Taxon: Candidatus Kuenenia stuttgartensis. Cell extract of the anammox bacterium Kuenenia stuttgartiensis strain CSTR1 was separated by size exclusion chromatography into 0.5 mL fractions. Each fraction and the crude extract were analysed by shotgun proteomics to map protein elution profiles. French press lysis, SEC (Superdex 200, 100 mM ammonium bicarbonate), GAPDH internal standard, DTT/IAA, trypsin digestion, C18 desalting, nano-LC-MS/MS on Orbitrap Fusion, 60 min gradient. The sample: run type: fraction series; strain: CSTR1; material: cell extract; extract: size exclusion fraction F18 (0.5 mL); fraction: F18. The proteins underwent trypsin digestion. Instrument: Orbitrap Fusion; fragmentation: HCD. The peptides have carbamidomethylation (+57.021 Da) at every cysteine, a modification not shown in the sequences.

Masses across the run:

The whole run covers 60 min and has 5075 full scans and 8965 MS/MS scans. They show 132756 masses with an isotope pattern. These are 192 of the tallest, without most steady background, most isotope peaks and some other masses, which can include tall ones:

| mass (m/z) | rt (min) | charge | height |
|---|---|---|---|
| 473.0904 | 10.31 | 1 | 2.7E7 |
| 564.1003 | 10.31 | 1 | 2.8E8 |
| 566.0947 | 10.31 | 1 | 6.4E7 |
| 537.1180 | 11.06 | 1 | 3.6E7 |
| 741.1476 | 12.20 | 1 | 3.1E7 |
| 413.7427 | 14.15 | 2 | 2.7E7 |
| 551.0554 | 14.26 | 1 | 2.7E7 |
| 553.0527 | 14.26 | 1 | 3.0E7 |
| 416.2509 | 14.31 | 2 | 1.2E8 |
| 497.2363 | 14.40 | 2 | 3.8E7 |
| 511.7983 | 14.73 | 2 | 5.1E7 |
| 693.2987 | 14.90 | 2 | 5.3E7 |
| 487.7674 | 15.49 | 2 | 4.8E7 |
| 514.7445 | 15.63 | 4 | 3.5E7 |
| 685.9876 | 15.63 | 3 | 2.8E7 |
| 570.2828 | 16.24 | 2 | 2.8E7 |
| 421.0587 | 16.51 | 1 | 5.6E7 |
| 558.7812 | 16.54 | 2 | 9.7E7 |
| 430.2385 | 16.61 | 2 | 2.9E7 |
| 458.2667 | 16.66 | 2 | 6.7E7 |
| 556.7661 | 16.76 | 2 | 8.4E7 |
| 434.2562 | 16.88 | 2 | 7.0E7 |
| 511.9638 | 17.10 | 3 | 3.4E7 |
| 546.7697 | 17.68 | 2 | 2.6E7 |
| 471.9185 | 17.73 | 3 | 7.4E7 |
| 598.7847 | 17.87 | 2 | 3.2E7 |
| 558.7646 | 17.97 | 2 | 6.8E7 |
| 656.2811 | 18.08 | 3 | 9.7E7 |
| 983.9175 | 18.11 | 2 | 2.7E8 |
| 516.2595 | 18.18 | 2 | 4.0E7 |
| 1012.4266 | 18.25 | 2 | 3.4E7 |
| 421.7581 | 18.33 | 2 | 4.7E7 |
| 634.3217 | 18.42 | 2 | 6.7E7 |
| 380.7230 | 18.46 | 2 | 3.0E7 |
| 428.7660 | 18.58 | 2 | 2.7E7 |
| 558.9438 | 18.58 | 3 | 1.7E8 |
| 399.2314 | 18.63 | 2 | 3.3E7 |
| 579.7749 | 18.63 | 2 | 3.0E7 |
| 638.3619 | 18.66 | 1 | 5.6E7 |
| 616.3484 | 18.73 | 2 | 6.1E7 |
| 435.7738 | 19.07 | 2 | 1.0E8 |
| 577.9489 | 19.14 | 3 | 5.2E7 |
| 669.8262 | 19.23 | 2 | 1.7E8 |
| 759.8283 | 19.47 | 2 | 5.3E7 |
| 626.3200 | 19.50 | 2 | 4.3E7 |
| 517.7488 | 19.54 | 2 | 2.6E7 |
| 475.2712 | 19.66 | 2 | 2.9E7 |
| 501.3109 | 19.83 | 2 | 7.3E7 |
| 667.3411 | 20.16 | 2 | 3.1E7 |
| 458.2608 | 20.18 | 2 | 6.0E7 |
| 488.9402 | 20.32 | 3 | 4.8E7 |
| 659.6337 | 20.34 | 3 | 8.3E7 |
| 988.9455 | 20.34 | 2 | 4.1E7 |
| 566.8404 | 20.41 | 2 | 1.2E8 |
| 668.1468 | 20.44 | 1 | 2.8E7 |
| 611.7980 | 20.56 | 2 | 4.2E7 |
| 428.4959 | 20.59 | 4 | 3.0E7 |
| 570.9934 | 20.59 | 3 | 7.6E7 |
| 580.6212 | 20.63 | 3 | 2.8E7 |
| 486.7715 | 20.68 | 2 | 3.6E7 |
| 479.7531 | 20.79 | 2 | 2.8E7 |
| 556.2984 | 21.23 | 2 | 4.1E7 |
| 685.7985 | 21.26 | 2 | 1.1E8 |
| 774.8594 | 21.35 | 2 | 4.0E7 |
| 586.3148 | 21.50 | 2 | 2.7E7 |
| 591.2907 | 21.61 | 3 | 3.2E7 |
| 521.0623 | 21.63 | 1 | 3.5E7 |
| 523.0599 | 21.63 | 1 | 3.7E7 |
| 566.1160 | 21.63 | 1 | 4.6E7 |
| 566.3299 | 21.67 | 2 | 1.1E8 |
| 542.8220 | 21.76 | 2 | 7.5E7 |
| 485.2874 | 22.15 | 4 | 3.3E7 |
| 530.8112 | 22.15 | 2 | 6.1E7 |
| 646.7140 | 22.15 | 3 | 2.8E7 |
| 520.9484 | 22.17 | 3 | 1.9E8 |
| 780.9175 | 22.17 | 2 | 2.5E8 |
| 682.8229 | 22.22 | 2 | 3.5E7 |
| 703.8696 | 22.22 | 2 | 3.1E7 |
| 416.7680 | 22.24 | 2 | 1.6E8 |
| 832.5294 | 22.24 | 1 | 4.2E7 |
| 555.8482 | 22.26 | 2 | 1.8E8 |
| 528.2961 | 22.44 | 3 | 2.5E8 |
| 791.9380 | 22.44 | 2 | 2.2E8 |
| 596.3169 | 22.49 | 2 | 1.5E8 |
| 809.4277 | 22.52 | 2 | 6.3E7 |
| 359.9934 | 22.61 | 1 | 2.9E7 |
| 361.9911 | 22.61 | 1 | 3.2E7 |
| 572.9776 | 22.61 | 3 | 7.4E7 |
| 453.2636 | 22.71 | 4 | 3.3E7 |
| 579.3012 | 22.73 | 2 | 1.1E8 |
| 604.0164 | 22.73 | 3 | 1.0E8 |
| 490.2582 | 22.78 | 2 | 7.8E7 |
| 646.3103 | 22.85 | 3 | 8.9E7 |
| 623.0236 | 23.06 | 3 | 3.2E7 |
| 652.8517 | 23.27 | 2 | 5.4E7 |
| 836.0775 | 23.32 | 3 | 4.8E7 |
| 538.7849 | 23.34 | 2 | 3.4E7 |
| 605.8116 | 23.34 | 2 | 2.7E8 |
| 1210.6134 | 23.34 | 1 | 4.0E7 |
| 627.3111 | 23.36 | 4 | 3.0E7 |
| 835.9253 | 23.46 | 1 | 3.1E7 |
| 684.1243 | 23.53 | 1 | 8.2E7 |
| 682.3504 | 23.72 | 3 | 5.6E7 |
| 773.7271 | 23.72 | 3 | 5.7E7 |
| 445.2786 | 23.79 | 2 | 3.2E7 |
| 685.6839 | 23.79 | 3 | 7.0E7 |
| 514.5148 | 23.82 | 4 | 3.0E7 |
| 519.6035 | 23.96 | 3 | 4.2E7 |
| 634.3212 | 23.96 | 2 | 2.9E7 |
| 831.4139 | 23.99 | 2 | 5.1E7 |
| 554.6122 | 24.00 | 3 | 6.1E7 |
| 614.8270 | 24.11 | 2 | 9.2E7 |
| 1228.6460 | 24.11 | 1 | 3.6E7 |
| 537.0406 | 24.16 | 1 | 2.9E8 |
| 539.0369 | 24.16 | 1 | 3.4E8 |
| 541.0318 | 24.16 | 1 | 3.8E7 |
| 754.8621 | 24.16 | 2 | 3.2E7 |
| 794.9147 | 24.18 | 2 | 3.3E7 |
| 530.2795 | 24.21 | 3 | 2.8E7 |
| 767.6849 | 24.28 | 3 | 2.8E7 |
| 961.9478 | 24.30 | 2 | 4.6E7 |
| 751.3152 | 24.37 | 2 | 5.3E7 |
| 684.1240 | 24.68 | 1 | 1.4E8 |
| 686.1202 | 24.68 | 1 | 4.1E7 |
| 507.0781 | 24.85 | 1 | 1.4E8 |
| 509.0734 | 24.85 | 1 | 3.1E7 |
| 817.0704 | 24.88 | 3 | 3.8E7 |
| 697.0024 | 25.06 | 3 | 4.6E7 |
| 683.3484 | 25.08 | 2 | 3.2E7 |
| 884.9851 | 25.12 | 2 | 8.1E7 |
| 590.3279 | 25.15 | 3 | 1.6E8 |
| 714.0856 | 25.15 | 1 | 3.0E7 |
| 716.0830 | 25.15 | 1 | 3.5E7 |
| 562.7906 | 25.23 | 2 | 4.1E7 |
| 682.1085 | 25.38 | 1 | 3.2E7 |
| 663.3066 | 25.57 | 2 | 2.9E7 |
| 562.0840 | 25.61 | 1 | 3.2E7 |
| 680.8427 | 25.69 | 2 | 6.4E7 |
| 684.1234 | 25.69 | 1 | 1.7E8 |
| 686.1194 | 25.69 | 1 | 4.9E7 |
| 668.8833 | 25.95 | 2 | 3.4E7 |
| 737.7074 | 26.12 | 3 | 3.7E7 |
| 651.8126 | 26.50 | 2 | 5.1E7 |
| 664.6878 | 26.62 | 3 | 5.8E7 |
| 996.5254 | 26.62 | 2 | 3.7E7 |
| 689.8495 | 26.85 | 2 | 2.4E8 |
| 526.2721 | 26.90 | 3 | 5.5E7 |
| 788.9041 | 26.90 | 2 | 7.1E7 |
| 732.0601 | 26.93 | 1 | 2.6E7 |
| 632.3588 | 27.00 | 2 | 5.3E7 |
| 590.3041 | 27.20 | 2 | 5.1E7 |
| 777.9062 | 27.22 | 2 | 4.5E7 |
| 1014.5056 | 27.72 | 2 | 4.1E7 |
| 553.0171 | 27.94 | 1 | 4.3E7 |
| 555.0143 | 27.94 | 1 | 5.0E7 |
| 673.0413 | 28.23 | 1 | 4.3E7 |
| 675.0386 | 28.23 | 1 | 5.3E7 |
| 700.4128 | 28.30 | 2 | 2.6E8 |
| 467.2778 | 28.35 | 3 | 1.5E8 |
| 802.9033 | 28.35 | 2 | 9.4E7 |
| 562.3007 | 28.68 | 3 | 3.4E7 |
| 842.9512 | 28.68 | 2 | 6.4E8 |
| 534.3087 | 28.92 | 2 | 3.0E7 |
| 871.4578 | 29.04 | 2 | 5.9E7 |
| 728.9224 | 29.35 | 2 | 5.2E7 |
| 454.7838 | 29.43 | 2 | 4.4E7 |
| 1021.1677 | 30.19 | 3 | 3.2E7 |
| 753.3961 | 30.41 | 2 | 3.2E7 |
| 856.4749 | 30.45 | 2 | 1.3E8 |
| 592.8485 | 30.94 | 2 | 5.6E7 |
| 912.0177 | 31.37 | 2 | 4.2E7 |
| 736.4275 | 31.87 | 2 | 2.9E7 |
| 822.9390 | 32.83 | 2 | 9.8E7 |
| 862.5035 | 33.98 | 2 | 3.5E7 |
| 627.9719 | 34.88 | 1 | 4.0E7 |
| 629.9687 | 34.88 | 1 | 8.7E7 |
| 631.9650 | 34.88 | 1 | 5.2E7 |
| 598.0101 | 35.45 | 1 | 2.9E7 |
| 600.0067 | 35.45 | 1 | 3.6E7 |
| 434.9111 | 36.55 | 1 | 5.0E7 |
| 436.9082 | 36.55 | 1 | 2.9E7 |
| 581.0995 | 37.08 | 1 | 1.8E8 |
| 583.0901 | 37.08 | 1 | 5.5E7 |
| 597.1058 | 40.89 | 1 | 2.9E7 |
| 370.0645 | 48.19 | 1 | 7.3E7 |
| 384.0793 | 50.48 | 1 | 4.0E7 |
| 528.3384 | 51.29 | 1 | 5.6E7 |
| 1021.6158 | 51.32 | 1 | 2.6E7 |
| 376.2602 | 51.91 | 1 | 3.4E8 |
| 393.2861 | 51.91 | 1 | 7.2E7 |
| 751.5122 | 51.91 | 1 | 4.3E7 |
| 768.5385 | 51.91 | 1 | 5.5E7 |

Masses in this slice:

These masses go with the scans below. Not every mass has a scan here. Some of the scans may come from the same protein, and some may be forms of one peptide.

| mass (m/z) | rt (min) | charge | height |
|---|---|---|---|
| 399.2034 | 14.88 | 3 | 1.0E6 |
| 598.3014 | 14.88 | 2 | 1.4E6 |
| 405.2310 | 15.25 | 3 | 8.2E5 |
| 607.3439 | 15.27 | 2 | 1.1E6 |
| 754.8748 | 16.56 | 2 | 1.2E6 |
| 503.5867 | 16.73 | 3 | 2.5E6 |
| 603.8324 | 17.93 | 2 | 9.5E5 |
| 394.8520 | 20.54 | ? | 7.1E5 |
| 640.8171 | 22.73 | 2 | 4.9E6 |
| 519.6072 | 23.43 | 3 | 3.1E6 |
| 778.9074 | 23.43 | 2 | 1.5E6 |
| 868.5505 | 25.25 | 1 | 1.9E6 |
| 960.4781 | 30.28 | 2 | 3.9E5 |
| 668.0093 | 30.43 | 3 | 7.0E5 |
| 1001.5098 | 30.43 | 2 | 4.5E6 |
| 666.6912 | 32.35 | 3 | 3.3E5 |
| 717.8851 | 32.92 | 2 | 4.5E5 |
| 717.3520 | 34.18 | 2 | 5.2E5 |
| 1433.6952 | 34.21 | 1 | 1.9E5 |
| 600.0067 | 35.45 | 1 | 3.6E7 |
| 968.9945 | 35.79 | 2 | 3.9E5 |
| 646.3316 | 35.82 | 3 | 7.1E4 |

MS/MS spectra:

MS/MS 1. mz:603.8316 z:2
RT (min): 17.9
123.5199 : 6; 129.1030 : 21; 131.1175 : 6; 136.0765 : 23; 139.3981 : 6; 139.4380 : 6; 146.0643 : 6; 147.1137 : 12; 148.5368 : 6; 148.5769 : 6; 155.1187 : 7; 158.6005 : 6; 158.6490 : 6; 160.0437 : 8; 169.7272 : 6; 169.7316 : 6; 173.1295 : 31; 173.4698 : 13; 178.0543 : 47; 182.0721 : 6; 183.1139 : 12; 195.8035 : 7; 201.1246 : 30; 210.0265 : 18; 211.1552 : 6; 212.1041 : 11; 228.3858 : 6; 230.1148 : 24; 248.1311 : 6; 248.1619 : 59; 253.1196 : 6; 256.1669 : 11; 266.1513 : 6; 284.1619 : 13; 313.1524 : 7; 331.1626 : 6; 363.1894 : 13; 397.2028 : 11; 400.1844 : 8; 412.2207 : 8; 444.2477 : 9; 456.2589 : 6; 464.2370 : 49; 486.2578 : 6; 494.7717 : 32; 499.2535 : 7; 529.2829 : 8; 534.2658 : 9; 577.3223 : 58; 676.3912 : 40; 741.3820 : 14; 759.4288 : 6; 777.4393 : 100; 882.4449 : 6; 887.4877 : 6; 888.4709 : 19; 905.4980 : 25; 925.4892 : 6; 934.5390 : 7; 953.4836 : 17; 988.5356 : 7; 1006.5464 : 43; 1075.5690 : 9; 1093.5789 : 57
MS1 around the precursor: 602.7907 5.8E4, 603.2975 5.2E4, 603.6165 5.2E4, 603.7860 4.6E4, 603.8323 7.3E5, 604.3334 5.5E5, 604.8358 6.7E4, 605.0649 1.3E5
Ranked matches:
#1 ISTQTVITDTK (prob. 99%)
Fragment assignments:
* 147.11 = y1
* 248.16 = y2
* 363.19 = y3
* 464.24 = y4
* 577.32 = y5
* 676.39 = y6
* 777.44 = y7
* 905.50 = y8
* 1006.55 = y9
* 1093.58 = y10
* 201.12 = b2
* 129.10 = y1-H2O
* 759.43 = y7-H2O
* 887.49 = y8-H2O
* 888.47 = y8-NH3
* 444.25 = y8-H2O 2+
* 988.54 = y9-H2O
* 494.77 = y9-H2O 2+
* 1075.57 = y10-H2O
* 183.11 = b2-H2O
* 284.16 = b3-H2O
* 412.22 = b4-H2O
* 173.13 = a2
* 212.10 = int(TQ-H2O)
* 230.11 = int(TQ)
* 313.15 = int(TQT-H2O)
* 331.16 = int(TQT)

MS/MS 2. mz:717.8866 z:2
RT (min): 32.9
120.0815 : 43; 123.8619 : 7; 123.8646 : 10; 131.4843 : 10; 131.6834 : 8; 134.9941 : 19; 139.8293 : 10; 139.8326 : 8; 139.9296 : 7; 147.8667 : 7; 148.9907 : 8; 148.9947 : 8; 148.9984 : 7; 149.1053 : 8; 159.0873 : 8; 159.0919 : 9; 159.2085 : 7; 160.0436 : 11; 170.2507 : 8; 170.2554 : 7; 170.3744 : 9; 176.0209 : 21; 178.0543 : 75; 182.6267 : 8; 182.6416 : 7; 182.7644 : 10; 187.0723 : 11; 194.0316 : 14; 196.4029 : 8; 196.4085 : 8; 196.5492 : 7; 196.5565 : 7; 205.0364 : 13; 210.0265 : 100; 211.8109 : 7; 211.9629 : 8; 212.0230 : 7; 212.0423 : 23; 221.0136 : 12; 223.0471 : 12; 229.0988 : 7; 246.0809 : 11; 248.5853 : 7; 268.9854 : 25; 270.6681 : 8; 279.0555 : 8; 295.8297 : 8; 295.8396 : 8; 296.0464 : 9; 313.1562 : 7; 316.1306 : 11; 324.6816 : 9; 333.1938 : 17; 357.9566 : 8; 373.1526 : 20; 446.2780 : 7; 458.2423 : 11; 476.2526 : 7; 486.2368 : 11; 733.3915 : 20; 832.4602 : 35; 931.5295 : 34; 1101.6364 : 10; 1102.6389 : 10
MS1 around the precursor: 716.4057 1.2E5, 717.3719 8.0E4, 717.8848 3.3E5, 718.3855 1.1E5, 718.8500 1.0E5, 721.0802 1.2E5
Ranked matches:
#1 EGFGLVVSEALWK (prob. 99%)
Fragment assignments:
* 333.19 = y2
* 446.28 = y3
* 733.39 = y6
* 832.46 = y7
* 931.53 = y8
* 1101.64 = y10
* 187.07 = b2
* 316.13 = b3-H2O
* 373.15 = b4-H2O
* 486.24 = b5-H2O
* 120.08 = imm F
* 159.09 = imm W
* 1102.64 = y10 iso1

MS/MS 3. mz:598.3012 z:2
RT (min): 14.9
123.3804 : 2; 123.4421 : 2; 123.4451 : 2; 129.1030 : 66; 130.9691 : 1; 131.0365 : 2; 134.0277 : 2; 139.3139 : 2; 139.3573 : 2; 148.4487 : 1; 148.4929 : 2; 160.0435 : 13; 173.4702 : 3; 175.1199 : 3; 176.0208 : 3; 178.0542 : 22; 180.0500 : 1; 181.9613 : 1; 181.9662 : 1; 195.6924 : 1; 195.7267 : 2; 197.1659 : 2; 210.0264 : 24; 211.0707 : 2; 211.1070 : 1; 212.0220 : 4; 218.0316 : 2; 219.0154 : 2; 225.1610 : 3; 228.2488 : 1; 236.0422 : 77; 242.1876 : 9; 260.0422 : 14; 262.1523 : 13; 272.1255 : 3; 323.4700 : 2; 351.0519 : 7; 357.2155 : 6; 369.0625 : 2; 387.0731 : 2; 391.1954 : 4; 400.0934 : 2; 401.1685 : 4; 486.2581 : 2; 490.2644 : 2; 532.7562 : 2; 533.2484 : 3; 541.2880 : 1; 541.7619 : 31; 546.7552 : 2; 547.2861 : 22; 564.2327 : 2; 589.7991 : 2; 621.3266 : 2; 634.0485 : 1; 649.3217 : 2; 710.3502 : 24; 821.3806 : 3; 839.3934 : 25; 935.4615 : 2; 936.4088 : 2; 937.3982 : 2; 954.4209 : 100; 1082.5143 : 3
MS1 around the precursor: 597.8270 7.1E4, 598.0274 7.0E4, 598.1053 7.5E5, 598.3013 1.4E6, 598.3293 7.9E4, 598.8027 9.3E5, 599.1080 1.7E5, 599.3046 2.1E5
Ranked matches:
#1 LKDEYGVESR (prob. 99%)
Fragment assignments:
* 175.12 = y1
* 262.15 = y2
* 391.20 = y3
* 490.26 = y4
* 547.29 = y5
* 710.35 = y6
* 839.39 = y7
* 954.42 = y8
* 1082.51 = y9
* 541.76 = y9 2+
* 242.19 = b2
* 357.22 = b3
* 486.26 = b4
* 649.32 = b5
* 821.38 = y7-H2O
* 936.41 = y8-H2O
* 937.40 = y8-NH3
* 532.76 = y9-H2O 2+
* 533.25 = y9-NH3 2+
* 225.16 = b2-NH3
* 621.33 = a5

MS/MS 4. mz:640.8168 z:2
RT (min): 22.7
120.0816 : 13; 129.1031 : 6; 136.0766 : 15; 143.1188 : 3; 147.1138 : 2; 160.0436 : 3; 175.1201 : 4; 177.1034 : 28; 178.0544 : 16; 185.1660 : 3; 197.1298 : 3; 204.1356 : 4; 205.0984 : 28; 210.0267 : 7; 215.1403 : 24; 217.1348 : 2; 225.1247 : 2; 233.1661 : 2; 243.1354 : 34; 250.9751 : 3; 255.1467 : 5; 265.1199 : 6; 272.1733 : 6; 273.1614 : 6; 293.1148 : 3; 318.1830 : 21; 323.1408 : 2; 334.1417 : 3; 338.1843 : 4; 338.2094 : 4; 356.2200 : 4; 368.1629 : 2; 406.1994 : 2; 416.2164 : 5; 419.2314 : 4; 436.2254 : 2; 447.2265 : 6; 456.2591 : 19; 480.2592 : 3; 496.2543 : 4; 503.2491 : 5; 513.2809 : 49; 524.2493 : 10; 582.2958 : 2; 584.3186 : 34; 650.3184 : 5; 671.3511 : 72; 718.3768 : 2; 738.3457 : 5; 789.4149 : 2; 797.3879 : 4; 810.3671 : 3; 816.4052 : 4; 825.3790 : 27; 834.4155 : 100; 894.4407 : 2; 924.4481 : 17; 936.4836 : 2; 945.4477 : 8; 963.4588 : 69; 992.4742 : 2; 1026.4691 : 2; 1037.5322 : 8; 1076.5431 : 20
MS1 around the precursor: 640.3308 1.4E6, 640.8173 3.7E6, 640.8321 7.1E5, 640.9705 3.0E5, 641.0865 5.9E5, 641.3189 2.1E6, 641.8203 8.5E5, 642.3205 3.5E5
Ranked matches:
#1 GFLEYSAGPSPR (prob. 99%)
Fragment assignments:
* 175.12 = y1
* 272.17 = y2
* 456.26 = y4
* 513.28 = y5
* 584.32 = y6
* 671.35 = y7
* 834.42 = y8
* 963.46 = y9
* 1076.54 = y10
* 205.10 = b2
* 318.18 = b3
* 447.23 = b4
* 825.38 = b8
* 255.15 = y2-NH3
* 496.25 = y5-NH3
* 816.41 = y8-H2O
* 945.45 = y9-H2O
* 177.10 = a2
* 419.23 = a4
* 797.39 = a8
* 265.12 = int(EY-CO)
* 293.11 = int(EY)
* 406.20 = int(LEY)
* 120.08 = imm F
* 136.08 = imm Y
Likely co-fragmented peptide: EIIVSVDGEYR, 2+, precursor 640.33. Ions: b2 243.14, y2 338.18, b3 356.22, y4 524.25, y6 738.35, y8 924.45, y9 1037.53

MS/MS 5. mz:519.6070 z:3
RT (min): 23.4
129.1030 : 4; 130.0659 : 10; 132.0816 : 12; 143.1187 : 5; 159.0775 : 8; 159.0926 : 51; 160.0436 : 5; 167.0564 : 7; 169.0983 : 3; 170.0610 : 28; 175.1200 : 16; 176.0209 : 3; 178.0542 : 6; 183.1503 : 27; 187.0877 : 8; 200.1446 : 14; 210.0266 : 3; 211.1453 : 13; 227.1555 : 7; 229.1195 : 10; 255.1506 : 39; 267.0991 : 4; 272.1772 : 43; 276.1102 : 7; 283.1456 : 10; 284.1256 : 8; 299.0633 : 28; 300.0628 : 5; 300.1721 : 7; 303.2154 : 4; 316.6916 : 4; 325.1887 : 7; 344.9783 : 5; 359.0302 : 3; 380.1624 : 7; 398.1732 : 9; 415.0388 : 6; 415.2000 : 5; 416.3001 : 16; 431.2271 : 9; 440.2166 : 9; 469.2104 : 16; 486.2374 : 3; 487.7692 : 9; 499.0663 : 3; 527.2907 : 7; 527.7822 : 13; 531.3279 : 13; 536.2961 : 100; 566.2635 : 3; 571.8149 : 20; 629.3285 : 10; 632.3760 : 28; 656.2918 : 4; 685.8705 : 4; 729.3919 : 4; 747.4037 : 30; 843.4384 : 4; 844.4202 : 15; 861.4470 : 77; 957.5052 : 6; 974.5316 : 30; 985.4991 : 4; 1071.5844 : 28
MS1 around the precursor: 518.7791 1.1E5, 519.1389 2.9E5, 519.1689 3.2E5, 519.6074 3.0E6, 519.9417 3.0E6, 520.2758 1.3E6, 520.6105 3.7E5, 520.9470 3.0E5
Ranked matches:
#1 WLDAPLNDTDLKR (prob. 99%)
Fragment assignments:
* 175.12 = y1
* 303.22 = y2
* 416.30 = y3
* 531.33 = y4
* 632.38 = y5
* 316.69 = y5 2+
* 747.40 = y6
* 861.45 = y7
* 431.23 = y7 2+
* 974.53 = y8
* 487.77 = y8 2+
* 1071.58 = y9
* 536.30 = y9 2+
* 571.81 = y10 2+
* 629.33 = y11 2+
* 685.87 = y12 2+
* 300.17 = b2
* 415.20 = b3
* 486.24 = b4
* 729.39 = y6-H2O
* 843.44 = y7-H2O
* 844.42 = y7-NH3
* 957.51 = y8-NH3
* 527.29 = y9-H2O 2+
* 527.78 = y9-NH3 2+
* 272.18 = a2
* 169.10 = int(AP)
* 183.15 = int(PL-CO)
* 211.15 = int(PL)
* 229.12 = int(LD)
* 284.13 = int(DAP)
* 325.19 = int(PLN)
* 440.22 = int(PLND)
* 656.29 = int(PLNDTD)
* 159.09 = imm W

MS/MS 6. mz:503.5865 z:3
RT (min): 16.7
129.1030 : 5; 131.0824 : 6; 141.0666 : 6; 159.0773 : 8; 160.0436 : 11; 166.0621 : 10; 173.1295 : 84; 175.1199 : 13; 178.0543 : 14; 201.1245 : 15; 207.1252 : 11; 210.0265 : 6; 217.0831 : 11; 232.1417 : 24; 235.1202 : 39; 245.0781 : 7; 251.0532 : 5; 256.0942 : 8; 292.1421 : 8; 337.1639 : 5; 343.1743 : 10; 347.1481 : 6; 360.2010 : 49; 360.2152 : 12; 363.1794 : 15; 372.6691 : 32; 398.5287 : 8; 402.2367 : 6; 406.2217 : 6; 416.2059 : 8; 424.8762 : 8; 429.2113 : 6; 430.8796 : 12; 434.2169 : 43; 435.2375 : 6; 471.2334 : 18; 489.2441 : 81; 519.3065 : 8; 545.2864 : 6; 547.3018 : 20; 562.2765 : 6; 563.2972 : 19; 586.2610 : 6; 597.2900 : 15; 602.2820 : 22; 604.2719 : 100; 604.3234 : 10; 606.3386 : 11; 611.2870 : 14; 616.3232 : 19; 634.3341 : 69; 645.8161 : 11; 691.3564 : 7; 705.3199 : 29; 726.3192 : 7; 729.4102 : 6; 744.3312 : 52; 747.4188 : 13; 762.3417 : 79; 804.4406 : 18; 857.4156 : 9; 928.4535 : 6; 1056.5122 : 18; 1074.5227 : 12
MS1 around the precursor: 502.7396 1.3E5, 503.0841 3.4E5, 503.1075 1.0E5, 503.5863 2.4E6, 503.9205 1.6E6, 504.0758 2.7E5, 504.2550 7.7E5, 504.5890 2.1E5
Ranked matches:
#1 SLPHGAALGTDEQGR (prob. 99%)
Fragment assignments:
* 175.12 = y1
* 232.14 = y2
* 360.20 = y3
* 489.24 = y4
* 604.27 = y5
* 705.32 = y6
* 762.34 = y7
* 1074.52 = y11
* 201.12 = b2
* 435.24 = b4
* 563.30 = b6
* 634.33 = b7
* 747.42 = b8
* 804.44 = b9
* 343.17 = y3-NH3
* 471.23 = y4-H2O
* 586.26 = y5-H2O
* 744.33 = y7-H2O
* 372.67 = y7-H2O 2+
* 857.42 = y8-H2O
* 429.21 = y8-H2O 2+
* 928.45 = y9-H2O
* 1056.51 = y11-H2O
* 597.29 = y12-H2O 2+
* 645.82 = y13-H2O 2+
* 545.29 = b6-H2O
* 616.32 = b7-H2O
* 729.41 = b8-H2O
* 173.13 = a2
* 606.34 = a7
* 131.08 = int(GT-CO)
* 141.07 = int(GT-H2O)
* 159.08 = int(GT)
* 207.13 = int(PH-CO)
* 217.08 = int(TD)
* 235.12 = int(PH)
* 245.08 = int(DE)
* 292.14 = int(PHG)
* 337.16 = int(HGAA)
* 363.18 = int(PHGA)
* 434.22 = int(PHGAA)
* 547.30 = int(PHGAAL)

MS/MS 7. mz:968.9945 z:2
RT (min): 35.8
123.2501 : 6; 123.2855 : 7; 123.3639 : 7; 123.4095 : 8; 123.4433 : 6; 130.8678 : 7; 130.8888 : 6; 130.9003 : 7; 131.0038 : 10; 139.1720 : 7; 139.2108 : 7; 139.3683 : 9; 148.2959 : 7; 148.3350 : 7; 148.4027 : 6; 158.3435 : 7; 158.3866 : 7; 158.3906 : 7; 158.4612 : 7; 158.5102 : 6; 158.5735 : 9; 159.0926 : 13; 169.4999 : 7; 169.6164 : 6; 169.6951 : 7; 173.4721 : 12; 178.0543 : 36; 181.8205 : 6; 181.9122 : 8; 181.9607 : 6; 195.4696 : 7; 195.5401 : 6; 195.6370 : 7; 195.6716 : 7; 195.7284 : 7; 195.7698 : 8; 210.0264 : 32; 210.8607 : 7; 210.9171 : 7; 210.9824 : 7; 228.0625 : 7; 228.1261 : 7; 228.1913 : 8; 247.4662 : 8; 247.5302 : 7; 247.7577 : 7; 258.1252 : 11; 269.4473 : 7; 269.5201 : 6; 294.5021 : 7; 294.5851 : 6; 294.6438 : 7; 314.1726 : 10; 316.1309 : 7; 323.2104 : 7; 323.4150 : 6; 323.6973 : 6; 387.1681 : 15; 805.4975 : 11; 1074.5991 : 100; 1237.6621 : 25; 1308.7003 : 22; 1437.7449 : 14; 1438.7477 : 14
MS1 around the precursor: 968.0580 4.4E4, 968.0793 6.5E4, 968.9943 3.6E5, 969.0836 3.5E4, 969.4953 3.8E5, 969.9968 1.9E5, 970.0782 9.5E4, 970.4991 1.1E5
Ranked matches:
#1 EIAWEAYPGDIIGFVTR (prob. 90%)
Fragment assignments:
* 805.50 = y7
* 1074.60 = y10
* 1237.66 = y11
* 1308.70 = y12
* 1437.74 = y13
* 314.17 = b3
* 387.17 = int(AWE)
* 159.09 = imm W
* 1438.75 = y13 iso1

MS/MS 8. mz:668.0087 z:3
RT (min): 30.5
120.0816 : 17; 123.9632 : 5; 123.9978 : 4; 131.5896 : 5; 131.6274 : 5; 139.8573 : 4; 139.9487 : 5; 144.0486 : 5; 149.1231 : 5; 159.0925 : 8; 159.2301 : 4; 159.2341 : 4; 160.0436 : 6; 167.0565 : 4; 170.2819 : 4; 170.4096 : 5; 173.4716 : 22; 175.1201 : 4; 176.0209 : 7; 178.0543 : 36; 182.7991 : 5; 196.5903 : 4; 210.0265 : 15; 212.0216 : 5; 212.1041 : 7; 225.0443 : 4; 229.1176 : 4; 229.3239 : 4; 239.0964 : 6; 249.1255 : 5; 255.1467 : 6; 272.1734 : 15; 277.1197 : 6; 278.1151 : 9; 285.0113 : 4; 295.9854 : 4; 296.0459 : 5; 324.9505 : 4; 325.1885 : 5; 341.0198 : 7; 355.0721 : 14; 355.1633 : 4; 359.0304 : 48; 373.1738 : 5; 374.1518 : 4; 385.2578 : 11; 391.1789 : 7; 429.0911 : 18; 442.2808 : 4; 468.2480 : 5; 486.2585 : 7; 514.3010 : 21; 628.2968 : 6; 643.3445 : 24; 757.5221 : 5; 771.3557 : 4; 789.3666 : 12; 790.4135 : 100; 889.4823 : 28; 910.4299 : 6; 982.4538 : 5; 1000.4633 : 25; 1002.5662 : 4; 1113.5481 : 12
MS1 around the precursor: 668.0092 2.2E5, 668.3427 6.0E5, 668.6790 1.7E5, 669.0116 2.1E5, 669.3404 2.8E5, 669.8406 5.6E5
Ranked matches:
#1 VGDTISTDPNLVFEEIPR (prob. 99%)
Fragment assignments:
* 175.12 = y1
* 272.17 = y2
* 385.26 = y3
* 514.30 = y4
* 643.34 = y5
* 790.41 = y6
* 889.48 = y7
* 1002.57 = y8
* 373.17 = b4
* 486.26 = b5
* 789.37 = b8
* 1000.46 = b10
* 1113.55 = b11
* 255.15 = y2-NH3
* 355.16 = b4-H2O
* 468.25 = b5-H2O
* 771.36 = b8-H2O
* 982.45 = b10-H2O
* 212.10 = int(PN)
* 249.13 = int(FE-CO)
* 277.12 = int(FE)
* 325.19 = int(PNL)
* 120.08 = imm F

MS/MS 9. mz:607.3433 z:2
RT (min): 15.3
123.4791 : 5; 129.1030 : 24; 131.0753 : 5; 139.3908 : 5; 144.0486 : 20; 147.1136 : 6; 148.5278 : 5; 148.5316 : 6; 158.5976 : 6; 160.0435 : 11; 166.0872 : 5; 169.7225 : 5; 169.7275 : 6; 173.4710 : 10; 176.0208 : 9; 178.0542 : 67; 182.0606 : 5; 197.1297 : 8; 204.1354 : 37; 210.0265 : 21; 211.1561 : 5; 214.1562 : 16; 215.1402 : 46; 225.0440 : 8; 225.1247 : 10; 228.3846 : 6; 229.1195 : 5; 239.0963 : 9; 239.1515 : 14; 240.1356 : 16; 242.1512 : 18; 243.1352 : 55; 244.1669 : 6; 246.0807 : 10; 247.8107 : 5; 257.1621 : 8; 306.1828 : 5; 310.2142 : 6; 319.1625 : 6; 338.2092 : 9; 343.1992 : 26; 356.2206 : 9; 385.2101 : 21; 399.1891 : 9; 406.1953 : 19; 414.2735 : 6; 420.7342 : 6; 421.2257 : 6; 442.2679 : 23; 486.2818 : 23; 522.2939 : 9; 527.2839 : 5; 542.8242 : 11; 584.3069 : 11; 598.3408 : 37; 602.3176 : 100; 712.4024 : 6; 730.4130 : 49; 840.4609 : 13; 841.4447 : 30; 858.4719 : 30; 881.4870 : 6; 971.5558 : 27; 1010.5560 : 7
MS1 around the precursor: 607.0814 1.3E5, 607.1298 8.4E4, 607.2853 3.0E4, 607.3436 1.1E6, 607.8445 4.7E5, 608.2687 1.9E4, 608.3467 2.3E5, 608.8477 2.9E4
Ranked matches:
#1 ELIQKPVSN[+0.9840]GK (prob. 99%)
Fragment assignments:
* 147.11 = y1
* 204.14 = y2
* 319.16 = y3
* 406.20 = y4
* 602.32 = y6
* 730.41 = y7
* 858.47 = y8
* 971.56 = y9
* 486.28 = y9 2+
* 542.82 = y10 2+
* 243.14 = b2
* 356.22 = b3
* 1010.56 = b9
* 129.10 = y1-H2O
* 584.31 = y6-H2O
* 712.40 = y7-H2O
* 840.46 = y8-H2O
* 841.44 = y8-NH3
* 420.73 = y8-H2O 2+
* 421.23 = y8-NH3 2+
* 225.12 = b2-H2O
* 338.21 = b3-H2O
* 215.14 = a2
* 598.34 = precursor-H2O 2+
* 197.13 = int(PV)
* 214.16 = int(IQ-CO)
* 242.15 = int(IQ)
* 257.16 = int(QK)
* 399.19 = int(PVSN[+0.9840])

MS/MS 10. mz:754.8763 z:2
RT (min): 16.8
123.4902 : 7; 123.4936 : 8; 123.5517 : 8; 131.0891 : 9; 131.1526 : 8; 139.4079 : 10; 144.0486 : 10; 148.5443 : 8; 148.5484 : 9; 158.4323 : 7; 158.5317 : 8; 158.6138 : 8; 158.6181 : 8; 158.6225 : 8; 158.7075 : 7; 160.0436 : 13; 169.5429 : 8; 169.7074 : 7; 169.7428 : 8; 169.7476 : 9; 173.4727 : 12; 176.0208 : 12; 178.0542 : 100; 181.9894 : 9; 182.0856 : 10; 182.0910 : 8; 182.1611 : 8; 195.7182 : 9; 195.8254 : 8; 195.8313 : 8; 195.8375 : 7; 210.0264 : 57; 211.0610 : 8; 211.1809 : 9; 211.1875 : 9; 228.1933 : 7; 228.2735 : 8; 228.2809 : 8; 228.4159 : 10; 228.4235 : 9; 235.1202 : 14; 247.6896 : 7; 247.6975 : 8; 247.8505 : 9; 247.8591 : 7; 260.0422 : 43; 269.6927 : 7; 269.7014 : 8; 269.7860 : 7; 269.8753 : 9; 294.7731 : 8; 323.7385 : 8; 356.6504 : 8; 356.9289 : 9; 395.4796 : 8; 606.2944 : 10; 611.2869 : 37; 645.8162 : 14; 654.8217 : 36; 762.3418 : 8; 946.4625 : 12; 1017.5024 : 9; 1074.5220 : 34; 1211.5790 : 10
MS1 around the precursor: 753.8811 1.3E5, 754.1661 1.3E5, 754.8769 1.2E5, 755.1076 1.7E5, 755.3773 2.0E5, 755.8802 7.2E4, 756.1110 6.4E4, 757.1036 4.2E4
Ranked matches:
#1 SLPHGAALGTDEQGR (prob. 90%)
Fragment assignments:
* 762.34 = y7
* 946.46 = y9
* 1017.50 = y10
* 1074.52 = y11
* 1211.58 = y12
* 606.29 = y12 2+
* 654.82 = y13 2+
* 645.82 = y13-H2O 2+

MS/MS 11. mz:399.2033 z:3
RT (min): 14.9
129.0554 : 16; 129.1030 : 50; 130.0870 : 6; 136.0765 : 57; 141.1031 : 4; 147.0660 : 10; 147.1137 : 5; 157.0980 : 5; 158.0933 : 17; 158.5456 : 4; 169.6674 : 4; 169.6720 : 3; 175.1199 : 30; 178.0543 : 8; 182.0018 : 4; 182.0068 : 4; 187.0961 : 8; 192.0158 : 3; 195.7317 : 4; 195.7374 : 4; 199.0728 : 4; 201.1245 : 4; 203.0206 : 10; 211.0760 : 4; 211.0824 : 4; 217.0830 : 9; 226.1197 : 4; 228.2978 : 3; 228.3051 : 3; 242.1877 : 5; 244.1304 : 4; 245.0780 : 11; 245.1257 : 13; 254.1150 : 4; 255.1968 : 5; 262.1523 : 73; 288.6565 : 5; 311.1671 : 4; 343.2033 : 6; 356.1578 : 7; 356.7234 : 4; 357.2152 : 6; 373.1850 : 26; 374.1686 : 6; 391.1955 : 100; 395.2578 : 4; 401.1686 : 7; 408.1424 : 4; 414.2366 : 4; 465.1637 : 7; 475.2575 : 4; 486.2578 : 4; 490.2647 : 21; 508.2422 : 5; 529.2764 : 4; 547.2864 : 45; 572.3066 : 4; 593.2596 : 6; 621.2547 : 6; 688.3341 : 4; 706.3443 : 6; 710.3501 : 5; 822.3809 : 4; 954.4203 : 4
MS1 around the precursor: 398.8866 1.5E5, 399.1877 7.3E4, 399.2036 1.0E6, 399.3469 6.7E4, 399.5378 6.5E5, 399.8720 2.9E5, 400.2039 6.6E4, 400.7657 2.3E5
Same neutral mass as scan 3, at another charge and at about the same time. The peaks in common include that scan's b4, y1, y2, y3, y4, y5, y6 and y8.
Ranked matches:
#1 LKDEYGVESR (prob. 98%)
Fragment assignments:
* 175.12 = y1
* 262.15 = y2
* 391.20 = y3
* 490.26 = y4
* 547.29 = y5
* 710.35 = y6
* 954.42 = y8
* 242.19 = b2
* 357.22 = b3
* 486.26 = b4
* 706.34 = b6
* 158.09 = y1-NH3
* 245.13 = y2-NH3
* 373.19 = y3-H2O
* 374.17 = y3-NH3
* 187.10 = y3-H2O 2+
* 529.28 = y5-H2O
* 688.33 = b6-H2O
* 129.10 = int(GV-CO)
* 157.10 = int(GV)
* 199.07 = int(ES-H2O)
* 217.08 = int(ES)
* 244.13 = int(KD)
* 245.08 = int(DE)
* 408.14 = int(DEY)
* 465.16 = int(DEYG)
* 136.08 = imm Y

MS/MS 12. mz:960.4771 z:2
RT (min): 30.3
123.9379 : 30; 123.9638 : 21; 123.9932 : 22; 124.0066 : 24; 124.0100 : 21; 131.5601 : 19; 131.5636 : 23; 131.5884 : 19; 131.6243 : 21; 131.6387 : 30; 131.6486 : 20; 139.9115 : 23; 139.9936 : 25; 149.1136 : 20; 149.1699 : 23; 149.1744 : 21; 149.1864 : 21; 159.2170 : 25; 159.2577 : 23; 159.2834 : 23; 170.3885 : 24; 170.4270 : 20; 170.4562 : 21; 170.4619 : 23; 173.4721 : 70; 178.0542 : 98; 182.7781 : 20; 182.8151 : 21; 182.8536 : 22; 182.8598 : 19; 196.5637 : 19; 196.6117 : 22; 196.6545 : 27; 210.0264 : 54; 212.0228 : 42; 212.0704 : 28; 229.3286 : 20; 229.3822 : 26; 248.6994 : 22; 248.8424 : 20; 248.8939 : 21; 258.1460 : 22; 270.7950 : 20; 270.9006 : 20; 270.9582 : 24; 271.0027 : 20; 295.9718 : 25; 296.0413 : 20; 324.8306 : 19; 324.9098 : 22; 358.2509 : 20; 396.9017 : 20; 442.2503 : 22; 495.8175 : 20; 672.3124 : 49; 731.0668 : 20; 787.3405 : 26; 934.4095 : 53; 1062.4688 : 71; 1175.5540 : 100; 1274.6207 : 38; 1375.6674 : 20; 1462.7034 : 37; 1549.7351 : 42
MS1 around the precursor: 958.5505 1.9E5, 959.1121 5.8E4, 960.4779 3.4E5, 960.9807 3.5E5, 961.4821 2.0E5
Ranked matches:
#1 GISISSTVLQFDYGNYR (prob. 99%)
Fragment assignments:
* 672.31 = y5
* 787.34 = y6
* 934.41 = y7
* 1062.47 = y8
* 1175.55 = y9
* 1274.62 = y10
* 1375.67 = y11
* 1462.70 = y12
* 1549.74 = y13
* 258.15 = b3

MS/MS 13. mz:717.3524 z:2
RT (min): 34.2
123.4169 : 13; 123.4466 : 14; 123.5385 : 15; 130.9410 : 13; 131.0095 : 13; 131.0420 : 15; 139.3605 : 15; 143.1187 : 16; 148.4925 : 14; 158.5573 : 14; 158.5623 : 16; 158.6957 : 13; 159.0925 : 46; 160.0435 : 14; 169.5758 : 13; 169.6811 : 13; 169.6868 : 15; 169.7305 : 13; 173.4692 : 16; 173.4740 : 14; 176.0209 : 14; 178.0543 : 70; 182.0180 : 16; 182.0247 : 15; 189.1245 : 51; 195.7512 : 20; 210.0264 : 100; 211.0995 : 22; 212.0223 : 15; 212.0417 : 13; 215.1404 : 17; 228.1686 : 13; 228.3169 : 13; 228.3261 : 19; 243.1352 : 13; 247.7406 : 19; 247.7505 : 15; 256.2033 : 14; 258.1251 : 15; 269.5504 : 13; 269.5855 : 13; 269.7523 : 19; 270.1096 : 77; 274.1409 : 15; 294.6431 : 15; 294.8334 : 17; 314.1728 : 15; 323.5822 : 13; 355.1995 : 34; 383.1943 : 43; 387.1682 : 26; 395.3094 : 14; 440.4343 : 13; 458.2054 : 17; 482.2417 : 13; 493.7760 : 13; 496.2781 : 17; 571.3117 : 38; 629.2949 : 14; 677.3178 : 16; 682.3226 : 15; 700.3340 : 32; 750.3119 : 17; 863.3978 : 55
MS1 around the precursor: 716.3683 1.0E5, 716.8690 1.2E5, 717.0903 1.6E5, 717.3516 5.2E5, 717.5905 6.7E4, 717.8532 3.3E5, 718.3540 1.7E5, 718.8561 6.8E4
Ranked matches:
#1 EIAWEAYPGDIIG (prob. 99%)
Fragment assignments:
* 189.12 = y2
* 571.31 = y6
* 243.14 = b2
* 314.17 = b3
* 629.29 = b5
* 700.33 = b6
* 863.40 = b7
* 482.24 = b4-H2O
* 682.32 = b6-H2O
* 215.14 = a2
* 270.11 = int(PGD)
* 383.19 = int(PGDI)
* 387.17 = int(AWE)
* 458.21 = int(AWEA)
* 496.28 = int(PGDII)
* 159.09 = imm W

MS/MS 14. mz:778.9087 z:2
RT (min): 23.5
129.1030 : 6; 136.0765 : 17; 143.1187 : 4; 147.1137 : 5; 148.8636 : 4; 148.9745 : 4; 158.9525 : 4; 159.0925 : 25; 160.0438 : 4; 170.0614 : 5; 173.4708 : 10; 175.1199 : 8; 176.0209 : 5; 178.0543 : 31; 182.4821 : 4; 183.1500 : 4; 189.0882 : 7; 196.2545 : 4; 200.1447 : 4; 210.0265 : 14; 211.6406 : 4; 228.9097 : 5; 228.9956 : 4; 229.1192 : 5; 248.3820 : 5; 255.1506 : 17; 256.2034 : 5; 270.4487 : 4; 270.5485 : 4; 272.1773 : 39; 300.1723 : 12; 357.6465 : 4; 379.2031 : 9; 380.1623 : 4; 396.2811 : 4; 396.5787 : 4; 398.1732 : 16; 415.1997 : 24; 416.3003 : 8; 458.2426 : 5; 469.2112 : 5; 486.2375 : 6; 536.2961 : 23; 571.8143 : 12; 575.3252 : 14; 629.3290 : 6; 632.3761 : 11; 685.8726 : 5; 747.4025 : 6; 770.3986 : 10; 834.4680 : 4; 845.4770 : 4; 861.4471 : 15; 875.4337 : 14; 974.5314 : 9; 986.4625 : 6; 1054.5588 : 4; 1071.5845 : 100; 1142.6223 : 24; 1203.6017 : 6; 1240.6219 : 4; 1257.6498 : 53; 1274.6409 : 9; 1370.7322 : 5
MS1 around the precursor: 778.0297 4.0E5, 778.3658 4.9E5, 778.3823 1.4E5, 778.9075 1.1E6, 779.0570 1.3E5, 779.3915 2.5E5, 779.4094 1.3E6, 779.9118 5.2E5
Same neutral mass as scan 5, in a different charge state and at about the same time. Shared peaks include that scan's y6, y7, y8, y9, y9 2+, y10 2+, y11 2+ and y12 2+.
Ranked matches:
#1 WLDAPLNDTDLKR (prob. 99%)
Fragment assignments:
* 175.12 = y1
* 416.30 = y3
* 632.38 = y5
* 747.40 = y6
* 861.45 = y7
* 974.53 = y8
* 1071.58 = y9
* 536.30 = y9 2+
* 1142.62 = y10
* 571.81 = y10 2+
* 1257.65 = y11
* 629.33 = y11 2+
* 1370.73 = y12
* 685.87 = y12 2+
* 300.17 = b2
* 415.20 = b3
* 486.24 = b4
* 1054.56 = y9-NH3
* 1240.62 = y11-NH3
* 272.18 = a2
* 458.24 = a4
* 770.40 = precursor-NH3 2+
* 229.12 = int(LD)
* 159.09 = imm W

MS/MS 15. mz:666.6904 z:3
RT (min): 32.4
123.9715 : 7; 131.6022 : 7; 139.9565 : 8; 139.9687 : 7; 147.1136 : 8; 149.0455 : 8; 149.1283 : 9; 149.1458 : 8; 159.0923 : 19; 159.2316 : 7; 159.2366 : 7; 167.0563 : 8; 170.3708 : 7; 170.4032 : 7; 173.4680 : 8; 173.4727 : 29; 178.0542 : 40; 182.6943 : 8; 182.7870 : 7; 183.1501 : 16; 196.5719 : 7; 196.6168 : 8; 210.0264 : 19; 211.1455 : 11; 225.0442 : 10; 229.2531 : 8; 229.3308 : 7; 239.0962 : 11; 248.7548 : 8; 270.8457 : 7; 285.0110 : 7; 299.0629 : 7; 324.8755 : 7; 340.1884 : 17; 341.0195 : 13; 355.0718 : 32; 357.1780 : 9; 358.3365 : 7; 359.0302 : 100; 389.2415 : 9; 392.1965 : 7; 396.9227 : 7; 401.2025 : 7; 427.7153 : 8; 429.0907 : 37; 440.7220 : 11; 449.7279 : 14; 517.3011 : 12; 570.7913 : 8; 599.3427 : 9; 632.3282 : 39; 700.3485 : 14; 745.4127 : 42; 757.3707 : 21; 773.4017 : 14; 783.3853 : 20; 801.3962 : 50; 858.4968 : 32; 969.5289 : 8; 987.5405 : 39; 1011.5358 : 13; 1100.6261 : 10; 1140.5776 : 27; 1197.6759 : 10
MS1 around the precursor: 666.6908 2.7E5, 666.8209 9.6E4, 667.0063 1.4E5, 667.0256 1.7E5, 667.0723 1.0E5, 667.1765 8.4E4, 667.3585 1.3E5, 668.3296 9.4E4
Ranked matches:
#1 LDRPSMTPLELIDQLEK (prob. 99%)
Fragment assignments:
* 147.11 = y1
* 389.24 = y3
* 517.30 = y4
* 632.33 = y5
* 745.41 = y6
* 858.50 = y7
* 987.54 = y8
* 1100.63 = y9
* 1197.68 = y10
* 599.34 = y10 2+
* 700.35 = b6
* 801.40 = b7
* 401.20 = b7 2+
* 449.73 = b8 2+
* 1011.54 = b9
* 1140.58 = b10
* 570.79 = b10 2+
* 969.53 = y8-H2O
* 783.39 = b7-H2O
* 392.20 = b7-H2O 2+
* 440.72 = b8-H2O 2+
* 773.40 = a7
* 340.19 = int(PLE)
* 357.18 = int(IDQ)

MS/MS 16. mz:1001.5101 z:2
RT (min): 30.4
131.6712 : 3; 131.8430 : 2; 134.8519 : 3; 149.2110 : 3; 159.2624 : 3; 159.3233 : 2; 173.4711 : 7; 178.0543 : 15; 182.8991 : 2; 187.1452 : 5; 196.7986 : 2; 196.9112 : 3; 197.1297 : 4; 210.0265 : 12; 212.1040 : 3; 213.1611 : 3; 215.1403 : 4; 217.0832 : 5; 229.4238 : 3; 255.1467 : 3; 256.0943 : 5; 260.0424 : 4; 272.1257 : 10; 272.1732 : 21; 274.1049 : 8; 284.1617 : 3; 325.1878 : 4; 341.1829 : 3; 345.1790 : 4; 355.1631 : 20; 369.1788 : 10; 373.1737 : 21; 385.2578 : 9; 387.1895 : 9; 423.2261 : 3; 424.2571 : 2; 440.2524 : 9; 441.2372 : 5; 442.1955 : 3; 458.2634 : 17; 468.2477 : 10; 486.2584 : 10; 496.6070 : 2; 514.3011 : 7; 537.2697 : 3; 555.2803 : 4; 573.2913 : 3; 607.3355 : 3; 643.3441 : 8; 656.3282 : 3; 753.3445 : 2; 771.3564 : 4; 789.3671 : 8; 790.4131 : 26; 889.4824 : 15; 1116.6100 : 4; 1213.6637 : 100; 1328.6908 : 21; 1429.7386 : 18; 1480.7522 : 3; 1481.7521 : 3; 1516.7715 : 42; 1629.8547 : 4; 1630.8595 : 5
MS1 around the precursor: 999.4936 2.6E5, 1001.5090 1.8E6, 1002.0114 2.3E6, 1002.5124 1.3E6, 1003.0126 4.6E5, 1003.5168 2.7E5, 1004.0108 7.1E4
Same neutral mass as scan 8, at another charge and at about the same time. Recurring here: that scan's b5, b8, y2, y3, y4, y5, y6 and y7.
Ranked matches:
#1 VGDTISTDPNLVFEEIPR (prob. 99%)
Fragment assignments:
* 272.17 = y2
* 385.26 = y3
* 514.30 = y4
* 643.34 = y5
* 790.41 = y6
* 889.48 = y7
* 1116.61 = y9
* 1213.66 = y10
* 607.34 = y10 2+
* 1328.69 = y11
* 1429.74 = y12
* 1516.77 = y13
* 1629.85 = y14
* 272.13 = b3
* 373.17 = b4
* 486.26 = b5
* 573.29 = b6
* 789.37 = b8
* 255.15 = y2-NH3
* 355.16 = b4-H2O
* 468.25 = b5-H2O
* 555.28 = b6-H2O
* 656.33 = b7-H2O
* 771.36 = b8-H2O
* 345.18 = a4
* 458.26 = a5
* 187.15 = int(TI-CO)
* 197.13 = int(TI-H2O)
* 212.10 = int(PN)
* 213.16 = int(LV)
* 215.14 = int(TI)
* 217.08 = int(DT)
* 256.09 = int(GDT-H2O)
* 274.10 = int(GDT)
* 325.19 = int(PNL)
* 387.19 = int(GDTI)
* 424.26 = int(PNLV)
* 1630.86 = y14 iso1

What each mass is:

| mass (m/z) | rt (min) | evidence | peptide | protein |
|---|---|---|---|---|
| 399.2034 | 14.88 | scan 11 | LKDEYGVESR | pfrC |
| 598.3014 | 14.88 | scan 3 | LKDEYGVESR | pfrC |
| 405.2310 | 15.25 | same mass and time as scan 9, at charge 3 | ELIQKPVSN[+0.9840]GK | treT |
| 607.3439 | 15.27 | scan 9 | ELIQKPVSN[+0.9840]GK | treT |
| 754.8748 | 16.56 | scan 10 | SLPHGAALGTDEQGR | pfrC |
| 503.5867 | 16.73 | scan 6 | SLPHGAALGTDEQGR | pfrC |
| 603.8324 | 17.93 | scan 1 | ISTQTVITDTK | pfrC |
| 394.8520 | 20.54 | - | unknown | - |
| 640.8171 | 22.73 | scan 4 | GFLEYSAGPSPR | pfrC |
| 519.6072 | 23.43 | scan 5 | WLDAPLNDTDLKR | pfrC |
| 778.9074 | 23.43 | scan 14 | WLDAPLNDTDLKR | pfrC |
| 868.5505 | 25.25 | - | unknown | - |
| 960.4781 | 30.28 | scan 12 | GISISSTVLQFDYGNYR | pfrC |
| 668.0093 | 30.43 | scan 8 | VGDTISTDPNLVFEEIPR | pfrC |
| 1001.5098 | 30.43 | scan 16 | VGDTISTDPNLVFEEIPR | pfrC |
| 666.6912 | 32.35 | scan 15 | LDRPSMTPLELIDQLEK | pfrC |
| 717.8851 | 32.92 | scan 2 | EGFGLVVSEALWK | treT |
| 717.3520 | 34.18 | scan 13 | EIAWEAYPGDIIG | pfrC |
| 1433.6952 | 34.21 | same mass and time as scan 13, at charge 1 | EIAWEAYPGDIIG | pfrC |
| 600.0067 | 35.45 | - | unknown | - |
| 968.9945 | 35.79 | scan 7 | EIAWEAYPGDIIGFVTR | pfrC |
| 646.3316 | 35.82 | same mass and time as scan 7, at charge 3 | EIAWEAYPGDIIGFVTR | pfrC |

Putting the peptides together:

- Scans 1, 3, 4, 5, 6, 7, 8, 10, 11, 12, 13, 14, 15 and 16: 10 peptides of Peptide chain release factor 3 (pfrC, Q1Q7N1, Kuenenia stuttgartiensis). These scans cover residues 3-13, 82-98, 159-175, 286-297, 369-385, 390-407, 470-479 and 490-517 of its 548 residues.
- Scans 2 and 9: 2 peptides of Trehalose synthase (treT, A0A6G7GT72, Kuenenia stuttgartiensis). These scans cover residues 321-333 and 408-418 of its 423 residues.